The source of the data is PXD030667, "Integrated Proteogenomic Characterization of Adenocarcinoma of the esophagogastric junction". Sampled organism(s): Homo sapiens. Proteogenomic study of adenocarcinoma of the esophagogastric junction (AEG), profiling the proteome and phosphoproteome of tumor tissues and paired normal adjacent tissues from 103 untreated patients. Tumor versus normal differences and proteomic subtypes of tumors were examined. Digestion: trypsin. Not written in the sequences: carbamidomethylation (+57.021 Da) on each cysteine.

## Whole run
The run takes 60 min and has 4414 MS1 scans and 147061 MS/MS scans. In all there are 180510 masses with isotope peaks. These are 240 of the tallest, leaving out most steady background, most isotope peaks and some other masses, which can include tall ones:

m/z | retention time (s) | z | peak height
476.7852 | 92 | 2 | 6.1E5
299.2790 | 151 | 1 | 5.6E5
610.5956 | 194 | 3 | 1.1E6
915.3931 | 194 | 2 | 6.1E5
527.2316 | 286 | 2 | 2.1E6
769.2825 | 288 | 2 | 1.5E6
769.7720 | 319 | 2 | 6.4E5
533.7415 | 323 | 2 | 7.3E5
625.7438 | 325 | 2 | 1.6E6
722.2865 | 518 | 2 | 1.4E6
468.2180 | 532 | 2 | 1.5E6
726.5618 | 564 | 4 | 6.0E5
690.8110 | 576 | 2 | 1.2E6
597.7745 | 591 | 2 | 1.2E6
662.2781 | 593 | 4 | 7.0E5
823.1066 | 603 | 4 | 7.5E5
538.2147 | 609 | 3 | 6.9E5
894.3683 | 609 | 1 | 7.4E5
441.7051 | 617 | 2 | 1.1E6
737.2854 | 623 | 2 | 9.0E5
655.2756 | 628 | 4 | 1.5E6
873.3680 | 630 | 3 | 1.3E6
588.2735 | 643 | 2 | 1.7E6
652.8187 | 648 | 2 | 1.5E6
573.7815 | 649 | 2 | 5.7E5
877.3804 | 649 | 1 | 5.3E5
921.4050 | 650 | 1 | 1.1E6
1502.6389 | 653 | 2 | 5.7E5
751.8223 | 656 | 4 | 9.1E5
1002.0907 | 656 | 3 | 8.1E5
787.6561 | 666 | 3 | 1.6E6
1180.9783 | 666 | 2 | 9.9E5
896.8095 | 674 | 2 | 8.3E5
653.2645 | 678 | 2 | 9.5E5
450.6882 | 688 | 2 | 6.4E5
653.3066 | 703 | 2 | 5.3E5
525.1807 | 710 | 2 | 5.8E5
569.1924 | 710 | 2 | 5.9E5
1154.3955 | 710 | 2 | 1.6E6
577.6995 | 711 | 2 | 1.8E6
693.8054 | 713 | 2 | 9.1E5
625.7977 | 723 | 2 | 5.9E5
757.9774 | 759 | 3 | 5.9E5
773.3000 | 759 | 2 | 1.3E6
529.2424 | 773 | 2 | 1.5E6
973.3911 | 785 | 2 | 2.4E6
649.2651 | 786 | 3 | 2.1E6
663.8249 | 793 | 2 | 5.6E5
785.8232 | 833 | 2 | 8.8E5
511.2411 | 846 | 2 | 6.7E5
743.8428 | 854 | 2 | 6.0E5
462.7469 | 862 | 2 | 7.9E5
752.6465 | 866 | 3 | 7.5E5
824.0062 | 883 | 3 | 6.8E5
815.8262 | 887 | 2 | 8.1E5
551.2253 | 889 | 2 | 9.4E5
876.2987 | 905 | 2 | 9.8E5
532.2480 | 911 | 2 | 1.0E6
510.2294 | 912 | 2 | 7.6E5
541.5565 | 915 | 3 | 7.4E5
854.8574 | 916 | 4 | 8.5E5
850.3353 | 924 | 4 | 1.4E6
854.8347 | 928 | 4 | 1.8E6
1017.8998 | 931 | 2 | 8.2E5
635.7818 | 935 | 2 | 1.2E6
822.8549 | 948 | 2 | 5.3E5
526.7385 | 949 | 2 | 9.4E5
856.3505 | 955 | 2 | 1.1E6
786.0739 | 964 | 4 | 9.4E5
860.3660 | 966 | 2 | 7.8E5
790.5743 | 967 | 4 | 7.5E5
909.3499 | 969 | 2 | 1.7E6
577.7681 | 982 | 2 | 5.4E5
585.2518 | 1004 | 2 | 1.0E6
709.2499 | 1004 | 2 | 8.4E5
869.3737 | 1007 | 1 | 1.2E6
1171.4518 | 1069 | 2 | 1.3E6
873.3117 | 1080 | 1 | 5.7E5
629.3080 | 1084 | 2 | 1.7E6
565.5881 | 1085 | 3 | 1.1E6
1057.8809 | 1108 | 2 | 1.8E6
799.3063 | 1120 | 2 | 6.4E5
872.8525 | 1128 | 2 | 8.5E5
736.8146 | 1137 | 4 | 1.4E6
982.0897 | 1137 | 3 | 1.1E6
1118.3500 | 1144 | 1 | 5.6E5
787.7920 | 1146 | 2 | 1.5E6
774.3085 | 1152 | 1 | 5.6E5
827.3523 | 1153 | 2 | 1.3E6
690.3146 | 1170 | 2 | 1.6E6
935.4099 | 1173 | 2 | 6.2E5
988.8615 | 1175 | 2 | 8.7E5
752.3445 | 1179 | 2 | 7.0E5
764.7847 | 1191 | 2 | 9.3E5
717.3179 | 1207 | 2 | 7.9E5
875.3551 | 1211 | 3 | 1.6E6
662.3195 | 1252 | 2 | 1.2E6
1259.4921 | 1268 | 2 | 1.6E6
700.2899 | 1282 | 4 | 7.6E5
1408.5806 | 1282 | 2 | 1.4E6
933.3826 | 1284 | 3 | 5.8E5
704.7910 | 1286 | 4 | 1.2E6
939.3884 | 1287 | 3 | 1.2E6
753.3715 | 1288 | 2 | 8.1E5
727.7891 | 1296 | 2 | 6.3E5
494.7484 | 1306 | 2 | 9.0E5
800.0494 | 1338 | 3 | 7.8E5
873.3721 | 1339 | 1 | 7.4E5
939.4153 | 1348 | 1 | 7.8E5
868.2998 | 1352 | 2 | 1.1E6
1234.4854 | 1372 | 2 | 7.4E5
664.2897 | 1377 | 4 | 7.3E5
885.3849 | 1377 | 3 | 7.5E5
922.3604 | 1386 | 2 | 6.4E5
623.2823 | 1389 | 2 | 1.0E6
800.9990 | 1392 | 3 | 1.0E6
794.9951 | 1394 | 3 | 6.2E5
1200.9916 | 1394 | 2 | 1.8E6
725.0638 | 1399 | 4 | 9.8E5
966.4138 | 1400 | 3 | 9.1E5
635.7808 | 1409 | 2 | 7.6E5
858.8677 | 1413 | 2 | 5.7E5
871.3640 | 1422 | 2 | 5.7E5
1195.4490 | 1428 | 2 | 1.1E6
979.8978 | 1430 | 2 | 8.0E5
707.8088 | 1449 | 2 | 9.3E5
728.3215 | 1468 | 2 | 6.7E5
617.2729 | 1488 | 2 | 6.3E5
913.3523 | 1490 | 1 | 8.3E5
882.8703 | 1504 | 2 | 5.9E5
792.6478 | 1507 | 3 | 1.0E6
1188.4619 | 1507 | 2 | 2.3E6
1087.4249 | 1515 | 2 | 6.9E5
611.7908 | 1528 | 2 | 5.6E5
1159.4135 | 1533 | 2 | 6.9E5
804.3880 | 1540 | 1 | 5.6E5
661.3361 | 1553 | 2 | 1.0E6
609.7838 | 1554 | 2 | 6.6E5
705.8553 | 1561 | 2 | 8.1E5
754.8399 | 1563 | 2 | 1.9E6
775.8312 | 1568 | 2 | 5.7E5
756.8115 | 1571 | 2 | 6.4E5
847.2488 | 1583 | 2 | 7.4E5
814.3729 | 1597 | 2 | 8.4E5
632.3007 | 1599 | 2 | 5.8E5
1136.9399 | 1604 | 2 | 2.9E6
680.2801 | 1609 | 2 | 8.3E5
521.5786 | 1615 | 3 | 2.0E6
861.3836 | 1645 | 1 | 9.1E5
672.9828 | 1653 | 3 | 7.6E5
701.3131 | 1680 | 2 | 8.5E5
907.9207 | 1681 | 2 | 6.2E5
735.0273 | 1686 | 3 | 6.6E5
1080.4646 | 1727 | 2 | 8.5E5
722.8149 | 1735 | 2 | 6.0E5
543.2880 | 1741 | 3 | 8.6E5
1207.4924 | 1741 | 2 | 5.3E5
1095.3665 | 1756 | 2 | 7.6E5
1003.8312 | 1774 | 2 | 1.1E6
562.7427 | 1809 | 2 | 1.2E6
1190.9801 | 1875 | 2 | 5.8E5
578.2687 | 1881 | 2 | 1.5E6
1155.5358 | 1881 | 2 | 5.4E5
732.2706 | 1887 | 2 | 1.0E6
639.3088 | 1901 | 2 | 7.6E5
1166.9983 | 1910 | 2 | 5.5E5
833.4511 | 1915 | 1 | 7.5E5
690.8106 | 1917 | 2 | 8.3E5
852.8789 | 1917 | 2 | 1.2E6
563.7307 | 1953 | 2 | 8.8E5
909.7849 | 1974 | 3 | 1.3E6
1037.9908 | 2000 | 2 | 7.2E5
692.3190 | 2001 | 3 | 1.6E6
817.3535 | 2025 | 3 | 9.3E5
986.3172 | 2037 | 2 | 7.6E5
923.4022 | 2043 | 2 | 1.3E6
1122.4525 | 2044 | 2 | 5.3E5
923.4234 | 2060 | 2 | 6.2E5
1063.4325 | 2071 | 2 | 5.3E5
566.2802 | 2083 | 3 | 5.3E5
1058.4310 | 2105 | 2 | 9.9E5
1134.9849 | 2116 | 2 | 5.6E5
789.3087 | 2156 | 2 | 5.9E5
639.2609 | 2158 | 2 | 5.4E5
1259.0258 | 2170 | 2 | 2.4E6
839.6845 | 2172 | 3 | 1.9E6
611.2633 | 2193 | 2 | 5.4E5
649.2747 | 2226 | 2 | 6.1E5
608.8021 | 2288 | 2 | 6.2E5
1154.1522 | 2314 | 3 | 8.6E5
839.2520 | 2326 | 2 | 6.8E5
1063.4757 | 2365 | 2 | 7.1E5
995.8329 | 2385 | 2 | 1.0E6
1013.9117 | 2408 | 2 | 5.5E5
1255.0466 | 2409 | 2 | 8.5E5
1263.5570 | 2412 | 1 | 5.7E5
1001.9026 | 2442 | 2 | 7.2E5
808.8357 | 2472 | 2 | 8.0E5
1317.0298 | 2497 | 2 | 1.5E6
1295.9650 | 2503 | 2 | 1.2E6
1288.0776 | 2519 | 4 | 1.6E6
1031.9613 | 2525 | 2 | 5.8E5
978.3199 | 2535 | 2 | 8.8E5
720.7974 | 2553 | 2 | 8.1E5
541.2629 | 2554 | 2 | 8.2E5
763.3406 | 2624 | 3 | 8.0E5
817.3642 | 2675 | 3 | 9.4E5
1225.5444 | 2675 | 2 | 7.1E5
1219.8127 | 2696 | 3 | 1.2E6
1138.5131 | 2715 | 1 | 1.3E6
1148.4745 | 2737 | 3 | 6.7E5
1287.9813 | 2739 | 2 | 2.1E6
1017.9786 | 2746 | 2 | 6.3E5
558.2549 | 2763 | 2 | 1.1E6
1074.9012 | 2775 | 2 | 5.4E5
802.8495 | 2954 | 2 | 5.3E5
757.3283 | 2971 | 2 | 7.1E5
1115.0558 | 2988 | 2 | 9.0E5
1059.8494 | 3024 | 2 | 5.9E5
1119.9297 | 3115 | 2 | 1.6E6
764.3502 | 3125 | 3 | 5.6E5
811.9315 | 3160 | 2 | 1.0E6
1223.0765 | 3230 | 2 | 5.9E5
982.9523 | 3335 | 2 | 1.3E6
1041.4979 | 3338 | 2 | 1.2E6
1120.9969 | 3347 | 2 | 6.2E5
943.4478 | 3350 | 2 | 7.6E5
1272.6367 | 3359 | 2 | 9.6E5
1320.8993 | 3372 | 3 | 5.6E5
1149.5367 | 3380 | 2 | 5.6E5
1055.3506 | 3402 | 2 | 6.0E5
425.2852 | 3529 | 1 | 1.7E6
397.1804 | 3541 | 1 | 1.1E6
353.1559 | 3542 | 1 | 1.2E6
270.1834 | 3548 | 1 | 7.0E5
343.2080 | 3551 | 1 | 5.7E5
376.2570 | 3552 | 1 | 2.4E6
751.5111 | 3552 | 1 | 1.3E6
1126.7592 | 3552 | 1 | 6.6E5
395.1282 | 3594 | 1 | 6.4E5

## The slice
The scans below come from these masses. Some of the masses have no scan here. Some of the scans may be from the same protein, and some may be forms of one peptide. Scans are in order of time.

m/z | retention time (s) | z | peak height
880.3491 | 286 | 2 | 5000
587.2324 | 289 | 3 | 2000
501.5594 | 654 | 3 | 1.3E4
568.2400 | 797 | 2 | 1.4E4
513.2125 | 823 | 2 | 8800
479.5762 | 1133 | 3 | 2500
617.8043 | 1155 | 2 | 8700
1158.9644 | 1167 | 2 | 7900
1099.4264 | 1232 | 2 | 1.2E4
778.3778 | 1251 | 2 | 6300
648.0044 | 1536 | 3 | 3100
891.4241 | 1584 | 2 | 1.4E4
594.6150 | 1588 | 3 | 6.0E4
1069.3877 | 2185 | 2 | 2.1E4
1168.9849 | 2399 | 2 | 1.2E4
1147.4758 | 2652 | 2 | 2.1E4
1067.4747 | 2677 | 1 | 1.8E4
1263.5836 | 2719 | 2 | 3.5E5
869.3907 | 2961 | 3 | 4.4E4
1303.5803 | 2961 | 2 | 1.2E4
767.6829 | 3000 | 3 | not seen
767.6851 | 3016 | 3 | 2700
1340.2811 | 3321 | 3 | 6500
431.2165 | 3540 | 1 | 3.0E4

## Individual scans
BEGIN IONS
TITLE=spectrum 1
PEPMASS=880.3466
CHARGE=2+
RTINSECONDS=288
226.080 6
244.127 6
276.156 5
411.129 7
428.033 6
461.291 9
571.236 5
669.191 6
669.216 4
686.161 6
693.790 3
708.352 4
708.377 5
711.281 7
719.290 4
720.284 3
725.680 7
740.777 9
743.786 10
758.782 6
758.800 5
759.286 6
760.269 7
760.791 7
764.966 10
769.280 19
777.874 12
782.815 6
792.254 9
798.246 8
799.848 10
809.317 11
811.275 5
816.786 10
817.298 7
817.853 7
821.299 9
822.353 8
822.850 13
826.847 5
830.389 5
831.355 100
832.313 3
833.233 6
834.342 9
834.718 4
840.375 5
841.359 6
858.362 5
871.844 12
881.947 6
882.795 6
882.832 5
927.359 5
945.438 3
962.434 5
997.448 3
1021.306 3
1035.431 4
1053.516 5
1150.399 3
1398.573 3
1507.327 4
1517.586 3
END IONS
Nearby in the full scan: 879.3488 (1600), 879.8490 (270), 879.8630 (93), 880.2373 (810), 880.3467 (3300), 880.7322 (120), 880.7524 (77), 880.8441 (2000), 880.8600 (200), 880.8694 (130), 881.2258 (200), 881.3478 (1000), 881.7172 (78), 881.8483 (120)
Annotation: {"y2": 276.156, "y7": 834.342, "y8": 962.434, "y12^2": 758.782, "b2": 244.127, "b3": 411.129, "b5": 669.216, "b6": 798.246, "b5-98": 571.236, "b12-98^2": 693.790, "parent-98^2": 831.355, "parent-17^2": 871.844, "y12^2 isotope": 759.286}
Peptide: KDS[Phospho]EEEKEGNEEEK
Est. probability: 90%
Other candidates: -

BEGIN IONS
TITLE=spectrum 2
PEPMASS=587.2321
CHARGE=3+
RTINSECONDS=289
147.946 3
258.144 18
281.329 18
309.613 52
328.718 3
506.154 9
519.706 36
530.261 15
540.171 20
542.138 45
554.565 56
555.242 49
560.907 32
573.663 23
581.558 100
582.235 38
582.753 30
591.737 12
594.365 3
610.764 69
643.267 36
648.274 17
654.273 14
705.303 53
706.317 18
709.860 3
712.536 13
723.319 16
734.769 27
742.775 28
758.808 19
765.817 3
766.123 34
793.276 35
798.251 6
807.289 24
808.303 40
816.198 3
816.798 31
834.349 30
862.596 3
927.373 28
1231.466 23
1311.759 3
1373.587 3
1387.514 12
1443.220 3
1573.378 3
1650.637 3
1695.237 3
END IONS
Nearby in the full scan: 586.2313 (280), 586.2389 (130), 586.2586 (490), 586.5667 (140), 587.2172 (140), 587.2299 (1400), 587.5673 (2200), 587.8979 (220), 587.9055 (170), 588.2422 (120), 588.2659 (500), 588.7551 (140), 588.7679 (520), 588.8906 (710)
Annotation: {"y5": 648.274, "y6": 705.303, "y7": 834.349, "y10^2": 610.764, "b4": 540.171, "b6": 798.251, "b12^2": 742.775, "b13^2": 807.289, "y2-18": 258.144, "parent-98^3": 554.565, "parent-17^3": 581.558}
Peptide: KDS[Phospho]EEEKEGNEEEK
Est. probability: 99%
Other candidates: -

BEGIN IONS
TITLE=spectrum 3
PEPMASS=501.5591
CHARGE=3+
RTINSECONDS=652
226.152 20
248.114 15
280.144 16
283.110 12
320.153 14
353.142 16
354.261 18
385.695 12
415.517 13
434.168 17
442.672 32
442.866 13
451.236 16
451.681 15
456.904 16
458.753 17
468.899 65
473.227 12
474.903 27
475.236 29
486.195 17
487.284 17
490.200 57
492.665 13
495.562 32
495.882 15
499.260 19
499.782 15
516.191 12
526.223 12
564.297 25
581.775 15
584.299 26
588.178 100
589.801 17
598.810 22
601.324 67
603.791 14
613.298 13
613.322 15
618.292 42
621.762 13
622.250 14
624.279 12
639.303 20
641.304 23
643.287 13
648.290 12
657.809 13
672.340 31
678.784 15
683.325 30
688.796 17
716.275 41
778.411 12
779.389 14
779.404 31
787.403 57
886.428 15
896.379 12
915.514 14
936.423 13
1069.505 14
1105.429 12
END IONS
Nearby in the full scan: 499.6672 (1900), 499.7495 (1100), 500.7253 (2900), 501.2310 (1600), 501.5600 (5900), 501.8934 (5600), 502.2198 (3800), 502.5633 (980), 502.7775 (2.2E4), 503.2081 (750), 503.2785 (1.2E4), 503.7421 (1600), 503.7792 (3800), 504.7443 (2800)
Annotation: {"y4": 487.284, "y5": 601.324, "y6": 787.403, "y7": 915.514, "y9^2": 564.297, "y11^2": 683.325, "b5": 588.178, "b6": 716.275, "b7^2": 451.681, "b11^2": 678.784, "y2-18": 226.152, "y5-17": 584.299, "y6-17^2": 385.695, "y10-98^2": 598.810, "b5-98": 490.200, "b6-98": 618.292, "b7-18^2": 442.672, "b10-17^2": 621.762, "parent-98^3": 468.899, "parent-18^3": 495.562, "parent-17^3": 495.882, "internal-PDKWN": 641.304}
Peptide: HAS[Phospho]PDKWNDKPK
Est. probability: 99%
Other candidates: -

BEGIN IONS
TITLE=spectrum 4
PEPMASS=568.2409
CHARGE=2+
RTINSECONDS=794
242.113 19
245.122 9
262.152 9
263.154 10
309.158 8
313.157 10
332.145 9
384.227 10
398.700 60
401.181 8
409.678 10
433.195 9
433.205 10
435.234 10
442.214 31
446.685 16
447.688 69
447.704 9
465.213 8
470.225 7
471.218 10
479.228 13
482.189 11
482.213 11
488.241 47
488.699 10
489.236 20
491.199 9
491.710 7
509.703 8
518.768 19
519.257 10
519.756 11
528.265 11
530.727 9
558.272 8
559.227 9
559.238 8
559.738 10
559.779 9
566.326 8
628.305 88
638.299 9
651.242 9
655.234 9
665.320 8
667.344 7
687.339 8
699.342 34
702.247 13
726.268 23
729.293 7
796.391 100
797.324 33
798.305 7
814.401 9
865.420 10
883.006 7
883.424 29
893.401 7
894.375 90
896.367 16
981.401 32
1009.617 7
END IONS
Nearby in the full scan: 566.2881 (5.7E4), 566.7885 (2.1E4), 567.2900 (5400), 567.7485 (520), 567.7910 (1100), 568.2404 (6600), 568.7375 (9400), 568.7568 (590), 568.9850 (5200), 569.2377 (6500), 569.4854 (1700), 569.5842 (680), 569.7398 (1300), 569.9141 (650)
Annotation: {"y2": 262.152, "y4": 488.241, "y5": 655.234, "y6": 726.268, "y7": 797.324, "y8": 894.375, "y8^2": 447.688, "y9": 981.401, "y9^2": 491.199, "b3": 242.113, "y2-17": 245.122, "y4-17": 471.218, "y6-98": 628.305, "y7-98": 699.342, "y8-98": 796.391, "y8-98^2": 398.700, "y9-98": 883.424, "y9-98^2": 442.214, "y10-18^2": 530.727, "parent-98^2": 519.257, "parent-18^2": 559.238, "parent-17^2": 559.738, "parent-98^2 isotope": 519.756}
Peptide: GPSPAAS[Phospho]PESR
Est. probability: 99%
Other candidates: -

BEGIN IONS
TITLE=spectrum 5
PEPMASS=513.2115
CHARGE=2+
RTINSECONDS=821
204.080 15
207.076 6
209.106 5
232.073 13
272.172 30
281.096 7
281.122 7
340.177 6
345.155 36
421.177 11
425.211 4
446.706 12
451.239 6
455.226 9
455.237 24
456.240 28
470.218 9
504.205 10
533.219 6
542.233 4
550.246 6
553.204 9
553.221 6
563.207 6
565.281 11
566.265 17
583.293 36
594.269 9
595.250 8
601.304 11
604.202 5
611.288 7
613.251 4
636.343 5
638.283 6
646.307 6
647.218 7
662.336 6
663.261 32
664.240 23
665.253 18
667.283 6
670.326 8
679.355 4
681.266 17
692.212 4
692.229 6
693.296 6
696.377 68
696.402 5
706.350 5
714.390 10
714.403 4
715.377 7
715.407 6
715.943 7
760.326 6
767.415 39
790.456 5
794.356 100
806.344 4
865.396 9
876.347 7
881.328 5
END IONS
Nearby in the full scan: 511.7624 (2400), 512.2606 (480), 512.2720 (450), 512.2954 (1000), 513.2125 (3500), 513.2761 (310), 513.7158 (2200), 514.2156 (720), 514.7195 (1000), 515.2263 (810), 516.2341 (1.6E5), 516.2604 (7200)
Annotation: {"y2": 272.172, "y4": 553.221, "y5": 681.266, "y6": 794.356, "y7": 865.396, "b2": 232.073, "b3": 345.155, "y4-98": 455.237, "y5-98": 583.293, "y5-18": 663.261, "y5-17": 664.240, "y6-98": 696.377, "y7-98": 767.415, "a2": 204.080, "parent-18^2": 504.205}
Peptide: CALQNS[Phospho]PR
Est. probability: 99%
Other candidates: -

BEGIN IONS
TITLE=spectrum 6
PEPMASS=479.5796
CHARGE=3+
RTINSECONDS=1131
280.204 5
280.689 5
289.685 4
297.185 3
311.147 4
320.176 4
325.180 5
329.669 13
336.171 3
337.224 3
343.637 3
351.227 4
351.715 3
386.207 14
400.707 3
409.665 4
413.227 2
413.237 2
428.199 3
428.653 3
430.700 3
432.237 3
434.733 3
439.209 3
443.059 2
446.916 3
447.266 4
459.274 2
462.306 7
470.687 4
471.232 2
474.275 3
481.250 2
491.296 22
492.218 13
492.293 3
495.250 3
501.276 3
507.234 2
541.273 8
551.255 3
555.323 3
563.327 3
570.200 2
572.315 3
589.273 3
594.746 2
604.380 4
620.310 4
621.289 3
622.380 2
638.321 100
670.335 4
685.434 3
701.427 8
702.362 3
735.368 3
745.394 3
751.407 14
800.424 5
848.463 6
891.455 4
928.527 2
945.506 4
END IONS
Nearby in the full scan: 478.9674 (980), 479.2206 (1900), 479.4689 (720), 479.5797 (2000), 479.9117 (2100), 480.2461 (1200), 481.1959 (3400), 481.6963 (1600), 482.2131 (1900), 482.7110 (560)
Annotation: {"y4": 541.273, "y5": 638.321, "y6": 751.407, "y7": 848.463, "y8": 945.506, "y11^2": 670.335, "b4": 492.218, "b5": 589.273, "y5-18": 620.310, "y5-17": 621.289, "y5-17^2": 311.147, "b5-98": 491.296, "b7-98": 701.427, "b7-98^2": 351.227, "parent-98^3": 446.916}
Peptide: PVKS[Phospho]PPLPEHQK
Est. probability: 99%
Other candidates: -

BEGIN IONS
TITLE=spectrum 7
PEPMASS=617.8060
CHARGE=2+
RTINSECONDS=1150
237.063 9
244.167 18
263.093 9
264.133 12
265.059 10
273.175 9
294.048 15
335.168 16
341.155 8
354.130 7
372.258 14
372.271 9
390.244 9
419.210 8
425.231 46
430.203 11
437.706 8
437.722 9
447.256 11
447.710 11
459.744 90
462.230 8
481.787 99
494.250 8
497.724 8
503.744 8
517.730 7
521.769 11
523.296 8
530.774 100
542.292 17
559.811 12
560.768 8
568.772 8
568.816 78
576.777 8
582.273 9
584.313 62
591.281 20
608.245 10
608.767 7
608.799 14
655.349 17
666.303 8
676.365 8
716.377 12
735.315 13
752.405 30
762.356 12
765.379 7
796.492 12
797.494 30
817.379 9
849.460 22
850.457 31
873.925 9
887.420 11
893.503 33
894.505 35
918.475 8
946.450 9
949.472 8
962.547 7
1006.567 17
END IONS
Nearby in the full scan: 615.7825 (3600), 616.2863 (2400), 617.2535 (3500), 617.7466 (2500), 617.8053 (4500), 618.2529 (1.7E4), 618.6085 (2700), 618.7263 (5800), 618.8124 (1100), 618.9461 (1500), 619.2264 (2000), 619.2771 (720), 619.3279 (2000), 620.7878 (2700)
Annotation: {"y2": 244.167, "y3": 372.258, "y7": 796.492, "y9^2": 530.774, "y7-17^2": 390.244, "y8-17": 946.450, "y9-98^2": 481.787, "y9-18^2": 521.769, "b7-98": 666.303, "b8-98": 765.379, "parent-98^2": 568.816, "parent-18^2": 608.799}
Peptide: SSPS[Phospho]PEVVKPK
Est. probability: 99%
Other candidates: -

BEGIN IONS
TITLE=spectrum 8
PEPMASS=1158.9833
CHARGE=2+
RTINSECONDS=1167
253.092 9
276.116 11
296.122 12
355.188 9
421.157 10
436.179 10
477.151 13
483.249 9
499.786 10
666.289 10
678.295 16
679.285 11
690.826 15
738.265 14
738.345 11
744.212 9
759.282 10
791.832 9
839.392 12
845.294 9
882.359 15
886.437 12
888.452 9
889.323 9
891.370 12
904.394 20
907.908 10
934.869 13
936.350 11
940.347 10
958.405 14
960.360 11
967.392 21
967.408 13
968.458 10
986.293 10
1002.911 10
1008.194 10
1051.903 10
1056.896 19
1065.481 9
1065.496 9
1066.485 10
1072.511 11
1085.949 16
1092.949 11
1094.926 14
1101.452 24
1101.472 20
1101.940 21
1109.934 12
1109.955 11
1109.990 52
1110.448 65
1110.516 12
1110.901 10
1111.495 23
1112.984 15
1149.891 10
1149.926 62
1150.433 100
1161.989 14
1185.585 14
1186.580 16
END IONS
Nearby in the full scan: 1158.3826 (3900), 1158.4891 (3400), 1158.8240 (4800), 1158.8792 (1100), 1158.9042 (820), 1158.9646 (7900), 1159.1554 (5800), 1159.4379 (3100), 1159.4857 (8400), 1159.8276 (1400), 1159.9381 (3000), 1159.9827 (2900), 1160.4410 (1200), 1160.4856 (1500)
Annotation: {"y2": 276.116, "y18^2": 1094.926, "b7": 886.437, "b9": 1072.511, "b10": 1185.585, "b18^2": 1085.949, "b16-98^2": 907.908, "parent-98^2": 1109.990, "b10 isotope": 1186.580}
Peptide: KLEKEEEEGIS[Phospho]QESSEEEQ
Est. probability: 35%
Other candidates: KLEKEEEEGISQES[Phospho]SEEEQ (confidence 35%); KLEKEEEEGISQESS[Phospho]EEEQ (confidence 20%)
The peaks do not settle the modification site.

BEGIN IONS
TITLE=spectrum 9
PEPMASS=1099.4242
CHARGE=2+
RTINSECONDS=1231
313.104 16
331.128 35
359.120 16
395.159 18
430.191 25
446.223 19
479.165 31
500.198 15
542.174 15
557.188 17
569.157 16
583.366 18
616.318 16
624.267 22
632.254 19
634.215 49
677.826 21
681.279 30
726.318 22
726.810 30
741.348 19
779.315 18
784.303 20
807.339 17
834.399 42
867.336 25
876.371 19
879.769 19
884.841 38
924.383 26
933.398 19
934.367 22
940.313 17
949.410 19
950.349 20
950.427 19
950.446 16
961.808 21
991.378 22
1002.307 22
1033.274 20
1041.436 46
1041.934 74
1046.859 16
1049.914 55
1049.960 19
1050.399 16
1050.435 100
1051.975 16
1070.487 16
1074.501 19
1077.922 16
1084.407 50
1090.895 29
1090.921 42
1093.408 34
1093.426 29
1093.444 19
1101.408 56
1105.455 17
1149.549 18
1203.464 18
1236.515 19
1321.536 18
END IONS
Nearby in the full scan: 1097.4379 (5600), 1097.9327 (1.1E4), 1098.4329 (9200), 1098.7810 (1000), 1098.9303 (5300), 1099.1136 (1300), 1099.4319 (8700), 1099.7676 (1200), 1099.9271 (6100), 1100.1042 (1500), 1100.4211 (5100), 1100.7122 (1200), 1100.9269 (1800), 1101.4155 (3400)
Annotation: {"y7": 834.399, "y10": 1203.464, "y15^2": 884.841, "y16^2": 934.367, "y17^2": 991.378, "b3": 331.128, "b4": 430.191, "b6": 632.254, "b7": 779.315, "y12-98": 1321.536, "b5-17": 500.198, "parent-98^2": 1050.435, "parent-17^2": 1090.921}
Peptide: TDNVSDFSES[Phospho]SDSENSNKR
Est. probability: 50%
Other candidates: TDNVSDFSESS[Phospho]DSENSNKR (confidence 35%)
The peaks do not settle the modification site.

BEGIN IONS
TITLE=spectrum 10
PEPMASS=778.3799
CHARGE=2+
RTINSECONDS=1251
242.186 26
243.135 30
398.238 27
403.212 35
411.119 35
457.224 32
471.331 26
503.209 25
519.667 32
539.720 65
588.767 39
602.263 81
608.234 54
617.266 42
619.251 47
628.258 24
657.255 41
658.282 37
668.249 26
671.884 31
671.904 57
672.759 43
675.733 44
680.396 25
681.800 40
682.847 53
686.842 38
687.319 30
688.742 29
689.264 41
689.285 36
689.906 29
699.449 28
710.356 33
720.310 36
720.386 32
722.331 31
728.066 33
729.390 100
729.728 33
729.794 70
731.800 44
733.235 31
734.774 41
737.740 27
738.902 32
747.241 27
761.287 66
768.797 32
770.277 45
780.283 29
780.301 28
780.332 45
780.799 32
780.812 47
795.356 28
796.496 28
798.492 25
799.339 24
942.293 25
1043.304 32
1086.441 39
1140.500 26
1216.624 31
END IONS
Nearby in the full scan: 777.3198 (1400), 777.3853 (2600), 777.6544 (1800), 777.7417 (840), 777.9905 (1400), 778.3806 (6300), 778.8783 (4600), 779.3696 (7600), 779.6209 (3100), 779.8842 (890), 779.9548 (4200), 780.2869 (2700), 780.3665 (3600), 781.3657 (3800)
Annotation: {"y4": 471.331, "y6": 699.449, "y7": 796.496, "b2": 242.186, "b4-98": 398.238, "parent-98^2": 729.390}
Peptide: IKSS[Phospho]PS[Phospho]PEVVKPK
Est. probability: 60%
Other candidates: IKS[Phospho]SPS[Phospho]PEVVKPK (confidence 15%); IKS[Phospho]S[Phospho]PSPEVVKPK (confidence 10%)
The peaks do not settle the modification site.

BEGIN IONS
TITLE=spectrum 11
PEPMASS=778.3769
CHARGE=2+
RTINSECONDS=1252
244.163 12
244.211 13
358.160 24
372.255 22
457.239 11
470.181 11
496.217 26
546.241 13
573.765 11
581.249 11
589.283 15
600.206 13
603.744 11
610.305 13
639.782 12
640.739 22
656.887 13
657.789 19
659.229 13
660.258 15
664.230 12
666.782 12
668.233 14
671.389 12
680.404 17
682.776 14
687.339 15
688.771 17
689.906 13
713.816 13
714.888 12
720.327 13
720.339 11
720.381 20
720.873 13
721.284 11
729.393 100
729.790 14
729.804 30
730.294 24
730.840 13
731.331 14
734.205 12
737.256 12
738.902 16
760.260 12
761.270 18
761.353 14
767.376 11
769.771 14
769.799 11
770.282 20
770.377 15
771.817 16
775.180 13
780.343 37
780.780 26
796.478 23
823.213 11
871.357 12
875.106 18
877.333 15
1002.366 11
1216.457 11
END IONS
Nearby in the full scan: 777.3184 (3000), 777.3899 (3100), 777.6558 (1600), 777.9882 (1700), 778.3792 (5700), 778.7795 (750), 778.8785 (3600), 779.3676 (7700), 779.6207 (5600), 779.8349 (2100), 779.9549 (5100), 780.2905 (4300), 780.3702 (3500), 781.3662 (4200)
Annotation: {"y2": 244.163, "y3": 372.255, "y7": 796.478, "y11^2": 657.789, "b4": 496.217, "b6": 760.260, "parent-98^2": 729.393}
Peptide: IKSS[Phospho]PS[Phospho]PEVVKPK
Est. probability: 45%
Other candidates: IKS[Phospho]S[Phospho]PSPEVVKPK (confidence 20%); IKS[Phospho]SPS[Phospho]PEVVKPK (confidence 20%)
The peaks do not settle the modification site.

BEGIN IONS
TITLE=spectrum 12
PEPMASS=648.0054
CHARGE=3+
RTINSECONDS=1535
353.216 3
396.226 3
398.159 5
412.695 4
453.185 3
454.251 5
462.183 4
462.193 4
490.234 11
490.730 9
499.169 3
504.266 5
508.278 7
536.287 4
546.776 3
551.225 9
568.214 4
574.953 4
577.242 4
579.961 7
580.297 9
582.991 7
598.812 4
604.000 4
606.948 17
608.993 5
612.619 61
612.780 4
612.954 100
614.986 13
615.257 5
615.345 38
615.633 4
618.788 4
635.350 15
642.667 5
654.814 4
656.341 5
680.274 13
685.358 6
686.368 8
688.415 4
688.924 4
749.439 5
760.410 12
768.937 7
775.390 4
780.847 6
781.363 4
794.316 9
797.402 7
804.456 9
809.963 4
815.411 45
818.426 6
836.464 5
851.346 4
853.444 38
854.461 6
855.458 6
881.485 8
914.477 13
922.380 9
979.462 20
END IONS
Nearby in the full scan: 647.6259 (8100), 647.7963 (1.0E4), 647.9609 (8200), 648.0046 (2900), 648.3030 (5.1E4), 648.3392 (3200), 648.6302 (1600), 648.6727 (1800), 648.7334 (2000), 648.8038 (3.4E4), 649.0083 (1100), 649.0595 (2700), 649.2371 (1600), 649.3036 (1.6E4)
Annotation: {"y4": 568.214, "y8": 979.462, "y8^2": 490.234, "y13^2": 760.410, "y15^2": 853.444, "y16^3": 614.986, "b5": 536.287, "b6": 635.350, "y6-98": 685.358, "y8-98": 881.485, "y14-98^2": 768.937, "y15-98^2": 804.456, "parent-98^3": 615.345}
Peptide: VHADLVISKPVSKS[Phospho]PER
Est. probability: 95%
Other candidates: -

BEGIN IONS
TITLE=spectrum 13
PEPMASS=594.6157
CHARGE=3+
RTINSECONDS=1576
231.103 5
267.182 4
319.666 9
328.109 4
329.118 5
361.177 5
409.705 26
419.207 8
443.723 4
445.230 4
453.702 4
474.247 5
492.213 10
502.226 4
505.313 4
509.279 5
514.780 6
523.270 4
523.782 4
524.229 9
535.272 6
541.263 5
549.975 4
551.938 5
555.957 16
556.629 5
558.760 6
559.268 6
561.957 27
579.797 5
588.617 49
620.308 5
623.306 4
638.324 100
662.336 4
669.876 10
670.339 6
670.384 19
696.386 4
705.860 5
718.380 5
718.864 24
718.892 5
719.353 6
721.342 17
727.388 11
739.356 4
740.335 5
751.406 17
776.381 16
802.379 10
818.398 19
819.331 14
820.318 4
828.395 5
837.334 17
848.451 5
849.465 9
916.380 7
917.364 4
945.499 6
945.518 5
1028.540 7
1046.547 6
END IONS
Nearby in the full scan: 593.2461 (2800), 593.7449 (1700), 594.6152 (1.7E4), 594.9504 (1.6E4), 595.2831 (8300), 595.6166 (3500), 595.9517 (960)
Relative to scan 6, the neutral mass is about 345.11 Da heavier. The peaks in common include that scan's y4, y5, y6, y7 and y8. Shifted by that mass: scan 6's b4 to 837.334 (b7 here).
Annotation: {"y4": 541.263, "y5": 638.324, "y5^2": 319.666, "y6": 751.406, "y7": 848.451, "y8": 945.518, "y12^2": 718.864, "y13^2": 776.381, "b6": 670.339, "b7": 837.334, "y5-18": 620.308, "y12-98^2": 669.876, "y13-98^2": 727.388, "y14-17^2": 818.398, "b3-18": 328.109, "b5-18": 524.229, "b7-98": 739.356, "b7-18": 819.331, "b7-17": 820.318, "b8-18": 916.380, "b8-17": 917.364, "b10-98": 1046.547, "b10-98^2": 523.782, "parent-98^3": 561.957, "parent-18^3": 588.617}
Peptide: ETDPVKS[Phospho]PPLPEHQK
Est. probability: 99%
Other candidates: -

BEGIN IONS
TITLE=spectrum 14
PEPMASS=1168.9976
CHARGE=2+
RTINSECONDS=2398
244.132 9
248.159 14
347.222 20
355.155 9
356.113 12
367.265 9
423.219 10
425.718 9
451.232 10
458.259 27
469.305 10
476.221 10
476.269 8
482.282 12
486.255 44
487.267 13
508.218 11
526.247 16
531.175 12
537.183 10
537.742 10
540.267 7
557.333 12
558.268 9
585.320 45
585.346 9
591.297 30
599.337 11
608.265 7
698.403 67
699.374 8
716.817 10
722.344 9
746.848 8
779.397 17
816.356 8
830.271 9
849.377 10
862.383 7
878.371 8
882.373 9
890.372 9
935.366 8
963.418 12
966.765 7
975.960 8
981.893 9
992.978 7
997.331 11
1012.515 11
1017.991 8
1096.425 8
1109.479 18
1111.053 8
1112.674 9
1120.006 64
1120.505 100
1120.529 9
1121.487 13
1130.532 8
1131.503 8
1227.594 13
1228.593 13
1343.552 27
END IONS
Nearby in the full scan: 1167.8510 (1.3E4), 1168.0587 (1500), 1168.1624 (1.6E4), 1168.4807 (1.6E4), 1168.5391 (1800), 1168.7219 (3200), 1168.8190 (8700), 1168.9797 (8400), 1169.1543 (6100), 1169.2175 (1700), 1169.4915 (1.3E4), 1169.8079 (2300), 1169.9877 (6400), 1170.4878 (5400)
Annotation: {"y2": 248.159, "y3": 347.222, "y4": 476.269, "y5": 591.297, "y7": 849.377, "y11": 1343.552, "b2": 244.132, "b4": 486.255, "b5": 585.320, "b6": 698.403, "b9": 1109.479, "y4-18": 458.259, "y16-18^2": 981.893, "y18-17^2": 1096.425, "b15-98^2": 882.373, "parent-98^2": 1120.006, "internal-DYEE": 537.183, "parent-98^2 isotope": 1120.505}
Peptide: KDIEVLS[Phospho]EDTDYEEDEVTK
Est. probability: 98%
Other candidates: -

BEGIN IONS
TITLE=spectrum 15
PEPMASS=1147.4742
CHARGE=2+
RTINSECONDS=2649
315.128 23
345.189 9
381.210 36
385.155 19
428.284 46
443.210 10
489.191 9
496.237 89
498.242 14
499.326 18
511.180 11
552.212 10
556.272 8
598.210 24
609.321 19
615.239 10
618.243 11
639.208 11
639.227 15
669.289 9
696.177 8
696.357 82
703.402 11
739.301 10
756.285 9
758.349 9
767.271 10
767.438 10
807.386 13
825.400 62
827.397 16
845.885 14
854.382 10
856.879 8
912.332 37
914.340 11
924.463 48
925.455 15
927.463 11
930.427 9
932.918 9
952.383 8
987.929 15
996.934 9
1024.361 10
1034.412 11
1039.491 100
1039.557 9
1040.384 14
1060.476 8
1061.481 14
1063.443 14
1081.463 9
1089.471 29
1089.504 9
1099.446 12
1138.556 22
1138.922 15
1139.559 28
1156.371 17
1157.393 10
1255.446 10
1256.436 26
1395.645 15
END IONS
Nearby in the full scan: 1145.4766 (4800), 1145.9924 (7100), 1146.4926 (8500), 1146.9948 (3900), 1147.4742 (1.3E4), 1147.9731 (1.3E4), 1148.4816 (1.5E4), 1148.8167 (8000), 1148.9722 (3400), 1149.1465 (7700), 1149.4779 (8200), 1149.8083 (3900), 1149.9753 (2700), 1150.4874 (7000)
Annotation: {"y3": 381.210, "y4": 496.237, "y5": 609.321, "y6": 696.357, "y7": 825.400, "y8": 924.463, "y9": 1039.491, "y10": 1138.556, "y12": 1395.645, "b3": 315.128, "b5": 489.191, "b10": 1156.371, "b11": 1255.446, "y7-18": 807.386, "y15-98^2": 854.382, "internal-VDVE": 443.210, "y10 isotope": 1139.559}
Peptide: GQESSS[Phospho]DQEQVDVESIDFSK
Est. probability: 95%
Other candidates: -

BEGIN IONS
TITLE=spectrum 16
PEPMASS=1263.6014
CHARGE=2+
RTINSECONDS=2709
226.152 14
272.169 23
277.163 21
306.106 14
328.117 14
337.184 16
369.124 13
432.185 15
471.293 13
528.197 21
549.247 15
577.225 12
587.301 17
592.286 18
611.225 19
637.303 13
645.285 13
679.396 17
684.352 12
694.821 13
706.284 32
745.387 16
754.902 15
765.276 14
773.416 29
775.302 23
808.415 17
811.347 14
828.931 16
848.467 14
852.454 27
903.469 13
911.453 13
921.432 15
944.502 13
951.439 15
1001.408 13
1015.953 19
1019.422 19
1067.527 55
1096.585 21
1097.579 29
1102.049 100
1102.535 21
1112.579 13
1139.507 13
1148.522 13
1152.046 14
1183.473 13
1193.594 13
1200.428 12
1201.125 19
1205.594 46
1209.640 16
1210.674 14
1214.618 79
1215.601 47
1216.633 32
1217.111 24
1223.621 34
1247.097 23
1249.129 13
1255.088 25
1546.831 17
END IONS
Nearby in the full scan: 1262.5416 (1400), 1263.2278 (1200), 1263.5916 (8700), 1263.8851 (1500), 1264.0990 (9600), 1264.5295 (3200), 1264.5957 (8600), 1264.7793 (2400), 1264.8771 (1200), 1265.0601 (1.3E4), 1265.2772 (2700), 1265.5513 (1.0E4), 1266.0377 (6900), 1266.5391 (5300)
Annotation: {"y2": 272.169, "y8": 852.454, "y10": 1096.585, "y19^2": 1067.527, "b2": 226.152, "b6": 706.284, "b9": 1019.422, "y13-18^2": 745.387, "y20-98^2": 1102.049, "b7-18": 775.302, "b9-98": 921.432, "b9-18": 1001.408, "parent-98^2": 1214.618, "parent-17^2": 1255.088}
Peptide: KPS[Phospho]PSESPEPWKPFPAVSPEPR
Est. probability: 80%
Other candidates: -

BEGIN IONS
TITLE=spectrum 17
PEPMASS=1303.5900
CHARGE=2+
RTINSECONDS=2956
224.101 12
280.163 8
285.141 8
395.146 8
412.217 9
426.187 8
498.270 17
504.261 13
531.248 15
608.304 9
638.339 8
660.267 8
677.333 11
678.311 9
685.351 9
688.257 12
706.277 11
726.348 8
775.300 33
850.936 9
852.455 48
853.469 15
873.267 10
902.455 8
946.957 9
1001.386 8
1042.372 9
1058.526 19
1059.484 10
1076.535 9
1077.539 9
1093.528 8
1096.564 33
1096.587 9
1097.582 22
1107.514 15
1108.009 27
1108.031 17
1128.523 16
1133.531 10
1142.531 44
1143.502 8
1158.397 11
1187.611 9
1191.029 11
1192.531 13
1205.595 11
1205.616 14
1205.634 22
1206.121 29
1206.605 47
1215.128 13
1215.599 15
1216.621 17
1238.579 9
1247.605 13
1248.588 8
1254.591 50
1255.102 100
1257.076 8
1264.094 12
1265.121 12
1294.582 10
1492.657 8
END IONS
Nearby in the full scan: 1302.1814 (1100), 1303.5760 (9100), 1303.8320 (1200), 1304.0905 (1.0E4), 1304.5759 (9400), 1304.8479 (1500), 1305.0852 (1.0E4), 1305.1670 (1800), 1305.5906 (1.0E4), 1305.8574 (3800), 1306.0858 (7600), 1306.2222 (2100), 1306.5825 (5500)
Annotation: {"y4": 498.270, "y8": 852.455, "y10": 1096.587, "y19^2": 1107.514, "y20^2": 1191.029, "b6": 706.277, "b7": 873.267, "y19-98^2": 1058.526, "b6-98": 608.304, "b6-18": 688.257, "b7-98": 775.300, "b9-98": 1001.386, "parent-98^2": 1254.591, "parent-18^2": 1294.582, "y19^2 isotope": 1108.009, "parent-98^2 isotope": 1255.102}
Peptide: KPS[Phospho]PSES[Phospho]PEPWKPFPAVSPEPR
Est. probability: 90%
Other candidates: -

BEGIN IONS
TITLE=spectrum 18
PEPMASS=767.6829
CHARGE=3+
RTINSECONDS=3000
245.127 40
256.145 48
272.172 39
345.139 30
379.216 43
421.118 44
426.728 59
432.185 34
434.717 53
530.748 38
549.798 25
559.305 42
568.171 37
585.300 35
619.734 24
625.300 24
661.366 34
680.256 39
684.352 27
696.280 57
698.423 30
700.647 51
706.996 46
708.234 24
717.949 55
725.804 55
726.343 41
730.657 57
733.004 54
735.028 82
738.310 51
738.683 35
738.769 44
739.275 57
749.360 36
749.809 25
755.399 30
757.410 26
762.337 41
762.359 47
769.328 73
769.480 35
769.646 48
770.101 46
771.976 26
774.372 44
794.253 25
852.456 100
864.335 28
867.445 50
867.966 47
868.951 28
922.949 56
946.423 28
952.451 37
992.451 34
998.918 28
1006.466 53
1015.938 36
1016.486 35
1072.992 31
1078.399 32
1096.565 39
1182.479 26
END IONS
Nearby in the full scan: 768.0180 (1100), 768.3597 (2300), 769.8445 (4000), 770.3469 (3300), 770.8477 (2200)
Annotation: {"y2": 272.172, "y5": 585.300, "y6": 684.352, "y7": 755.399, "y8": 852.456, "y8^2": 426.728, "y10": 1096.565, "y15^2": 867.445, "b5": 568.171, "b7": 794.253, "b7-98": 696.280, "parent-98^3": 735.028}
Peptide: S[Phospho]PSESPEPWKPFPAVSPEPR
Est. probability: 45%
Other candidates: SPSES[Phospho]PEPWKPFPAVSPEPR (confidence 30%); SPS[Phospho]ESPEPWKPFPAVSPEPR (confidence 5%)
The peaks do not settle the modification site.

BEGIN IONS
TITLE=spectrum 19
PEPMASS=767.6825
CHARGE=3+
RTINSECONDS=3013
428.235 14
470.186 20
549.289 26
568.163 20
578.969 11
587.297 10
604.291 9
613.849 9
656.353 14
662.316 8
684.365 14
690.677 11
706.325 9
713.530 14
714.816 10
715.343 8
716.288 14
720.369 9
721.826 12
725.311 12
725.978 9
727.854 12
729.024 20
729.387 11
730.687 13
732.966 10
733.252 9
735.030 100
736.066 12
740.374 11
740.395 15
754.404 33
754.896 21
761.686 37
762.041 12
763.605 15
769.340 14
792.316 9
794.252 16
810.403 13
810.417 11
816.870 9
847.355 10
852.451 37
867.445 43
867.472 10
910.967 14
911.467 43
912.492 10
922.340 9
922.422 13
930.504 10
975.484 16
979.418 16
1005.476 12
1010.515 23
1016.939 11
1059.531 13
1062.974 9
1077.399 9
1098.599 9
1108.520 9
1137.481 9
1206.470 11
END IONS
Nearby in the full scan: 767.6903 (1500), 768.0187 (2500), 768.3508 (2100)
Annotation: {"y6": 684.365, "y8": 852.451, "y13^2": 754.404, "y15^2": 867.445, "y16^2": 910.967, "y17^2": 975.484, "b5": 568.163, "b7": 794.252, "b9": 1077.399, "b12^2": 725.311, "y14-17^2": 810.417, "b5-98": 470.186, "b9-98": 979.418, "parent-98^3": 735.030, "parent-18^3": 761.686, "internal-PWKPF": 656.353}
Peptide: S[Phospho]PSESPEPWKPFPAVSPEPR
Est. probability: 65%
Other candidates: -

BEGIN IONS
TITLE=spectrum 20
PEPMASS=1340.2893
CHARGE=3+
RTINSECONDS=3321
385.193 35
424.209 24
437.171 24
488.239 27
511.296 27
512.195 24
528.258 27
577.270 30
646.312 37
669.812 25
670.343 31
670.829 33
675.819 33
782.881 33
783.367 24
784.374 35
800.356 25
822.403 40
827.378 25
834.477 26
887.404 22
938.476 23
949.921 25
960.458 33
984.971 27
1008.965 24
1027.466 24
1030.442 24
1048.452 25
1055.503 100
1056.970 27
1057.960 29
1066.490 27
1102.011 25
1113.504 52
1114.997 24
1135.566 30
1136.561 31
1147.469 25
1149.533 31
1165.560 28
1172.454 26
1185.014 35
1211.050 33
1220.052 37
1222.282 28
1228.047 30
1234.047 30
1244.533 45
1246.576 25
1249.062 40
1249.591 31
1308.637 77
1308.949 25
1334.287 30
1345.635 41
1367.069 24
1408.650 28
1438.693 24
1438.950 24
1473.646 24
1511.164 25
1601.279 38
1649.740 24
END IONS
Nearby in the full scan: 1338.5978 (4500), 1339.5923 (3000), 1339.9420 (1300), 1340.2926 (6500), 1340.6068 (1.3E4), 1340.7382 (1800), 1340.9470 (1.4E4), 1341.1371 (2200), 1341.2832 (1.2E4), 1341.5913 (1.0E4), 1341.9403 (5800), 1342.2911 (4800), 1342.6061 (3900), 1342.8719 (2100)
Annotation: {"y4": 488.239, "y6": 646.312, "y11": 1055.503, "y11^2": 528.258, "y13^2": 669.812, "y15^2": 782.881, "b7": 827.378, "b20^2": 1056.970, "b21^2": 1113.504, "b24^2": 1228.047, "b29^2": 1511.164, "b20-17^2": 1048.452, "b23-98^2": 1135.566, "b28-18^2": 1473.646, "parent-18^3": 1334.287}
Peptide: QSHFPETLGPPSASS[Phospho]PESPVLAASPEPWGPSPAASPESR
Est. probability: 20%
Other candidates: QSHFPETLGPPSASSPES[Phospho]PVLAASPEPWGPSPAASPESR (confidence 10%); QS[Phospho]HFPETLGPPSASSPESPVLAASPEPWGPSPAASPESR (confidence 10%); QSHFPETLGPPSAS[Phospho]SPESPVLAASPEPWGPSPAASPESR (confidence 5%)
The peaks do not settle the modification site.

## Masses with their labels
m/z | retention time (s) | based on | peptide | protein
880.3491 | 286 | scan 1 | KDS[Phospho]EEEKEGNEEEK | TUT4
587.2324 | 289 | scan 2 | KDS[Phospho]EEEKEGNEEEK | TUT4
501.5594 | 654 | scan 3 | HAS[Phospho]PDKWNDKPK | CHAMP1
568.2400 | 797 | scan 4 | GPSPAAS[Phospho]PESR | CHAMP1
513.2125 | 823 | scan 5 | CALQNS[Phospho]PR | TUT4
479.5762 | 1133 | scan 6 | PVKS[Phospho]PPLPEHQK | CHAMP1
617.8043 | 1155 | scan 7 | SSPS[Phospho]PEVVKPK | JMJD1C
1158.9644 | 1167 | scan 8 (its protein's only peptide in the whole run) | KLEKEEEEGIS[Phospho]QESSEEEQ (site uncertain) | HMGA1 (rests on one peptide)
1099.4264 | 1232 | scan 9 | TDNVSDFSES[Phospho]SDSENSNKR (site uncertain) | JMJD1C
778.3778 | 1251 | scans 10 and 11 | IKSS[Phospho]PS[Phospho]PEVVKPK (site uncertain) | JMJD1C
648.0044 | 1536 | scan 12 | VHADLVISKPVSKS[Phospho]PER | ARID4B
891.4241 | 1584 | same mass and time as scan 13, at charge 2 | ETDPVKS[Phospho]PPLPEHQK | CHAMP1
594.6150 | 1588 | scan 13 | ETDPVKS[Phospho]PPLPEHQK | CHAMP1
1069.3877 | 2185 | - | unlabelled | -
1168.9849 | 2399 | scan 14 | KDIEVLS[Phospho]EDTDYEEDEVTK | ARID4B
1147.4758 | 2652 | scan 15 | GQESSS[Phospho]DQEQVDVESIDFSK | CHAMP1
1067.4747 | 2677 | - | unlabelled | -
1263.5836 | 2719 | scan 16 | KPS[Phospho]PSESPEPWKPFPAVSPEPR (uncertain) | CHAMP1, if the peptide is right
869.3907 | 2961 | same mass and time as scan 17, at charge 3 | KPS[Phospho]PSES[Phospho]PEPWKPFPAVSPEPR | CHAMP1
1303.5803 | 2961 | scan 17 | KPS[Phospho]PSES[Phospho]PEPWKPFPAVSPEPR | CHAMP1
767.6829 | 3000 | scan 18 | S[Phospho]PSESPEPWKPFPAVSPEPR (site uncertain) | CHAMP1
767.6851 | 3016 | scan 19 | S[Phospho]PSESPEPWKPFPAVSPEPR (uncertain) | CHAMP1, if the peptide is right
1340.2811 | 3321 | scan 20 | QSHFPETLGPPSASS[Phospho]PESPVLAASPEPWGPSPAASPESR (only a guess) | CHAMP1, if the peptide is right
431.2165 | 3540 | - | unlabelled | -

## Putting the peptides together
- Scans 1, 2 and 5: 2 peptides of Terminal uridylyltransferase 4 (TUT4, Q5TAX3). These scans cover residues 204-211 and 1321-1334 of its 1644 residues.
- Scans 3, 4, 6, 13, 15, 17 and 18: 7 peptides of Chromosome alignment-maintaining phosphoprotein 1 (CHAMP1, Q96JM3). These scans cover residues 85-96, 102-116, 258-268, 280-301 and 648-667 of its 812 residues. Scans 16, 19 and 20 may belong here too.
- Scans 7, 9, 10 and 11: 3 peptides of Probable JmjC domain-containing histone demethylation protein 2C (JMJD1C, Q15652). These scans cover residues 369-387 and 636-648 of its 2540 residues.
- Scans 12 and 14: 2 peptides of AT-rich interactive domain-containing protein 4B (ARID4B, Q4LE39). These scans cover residues 765-781 and 784-802 of its 1312 residues.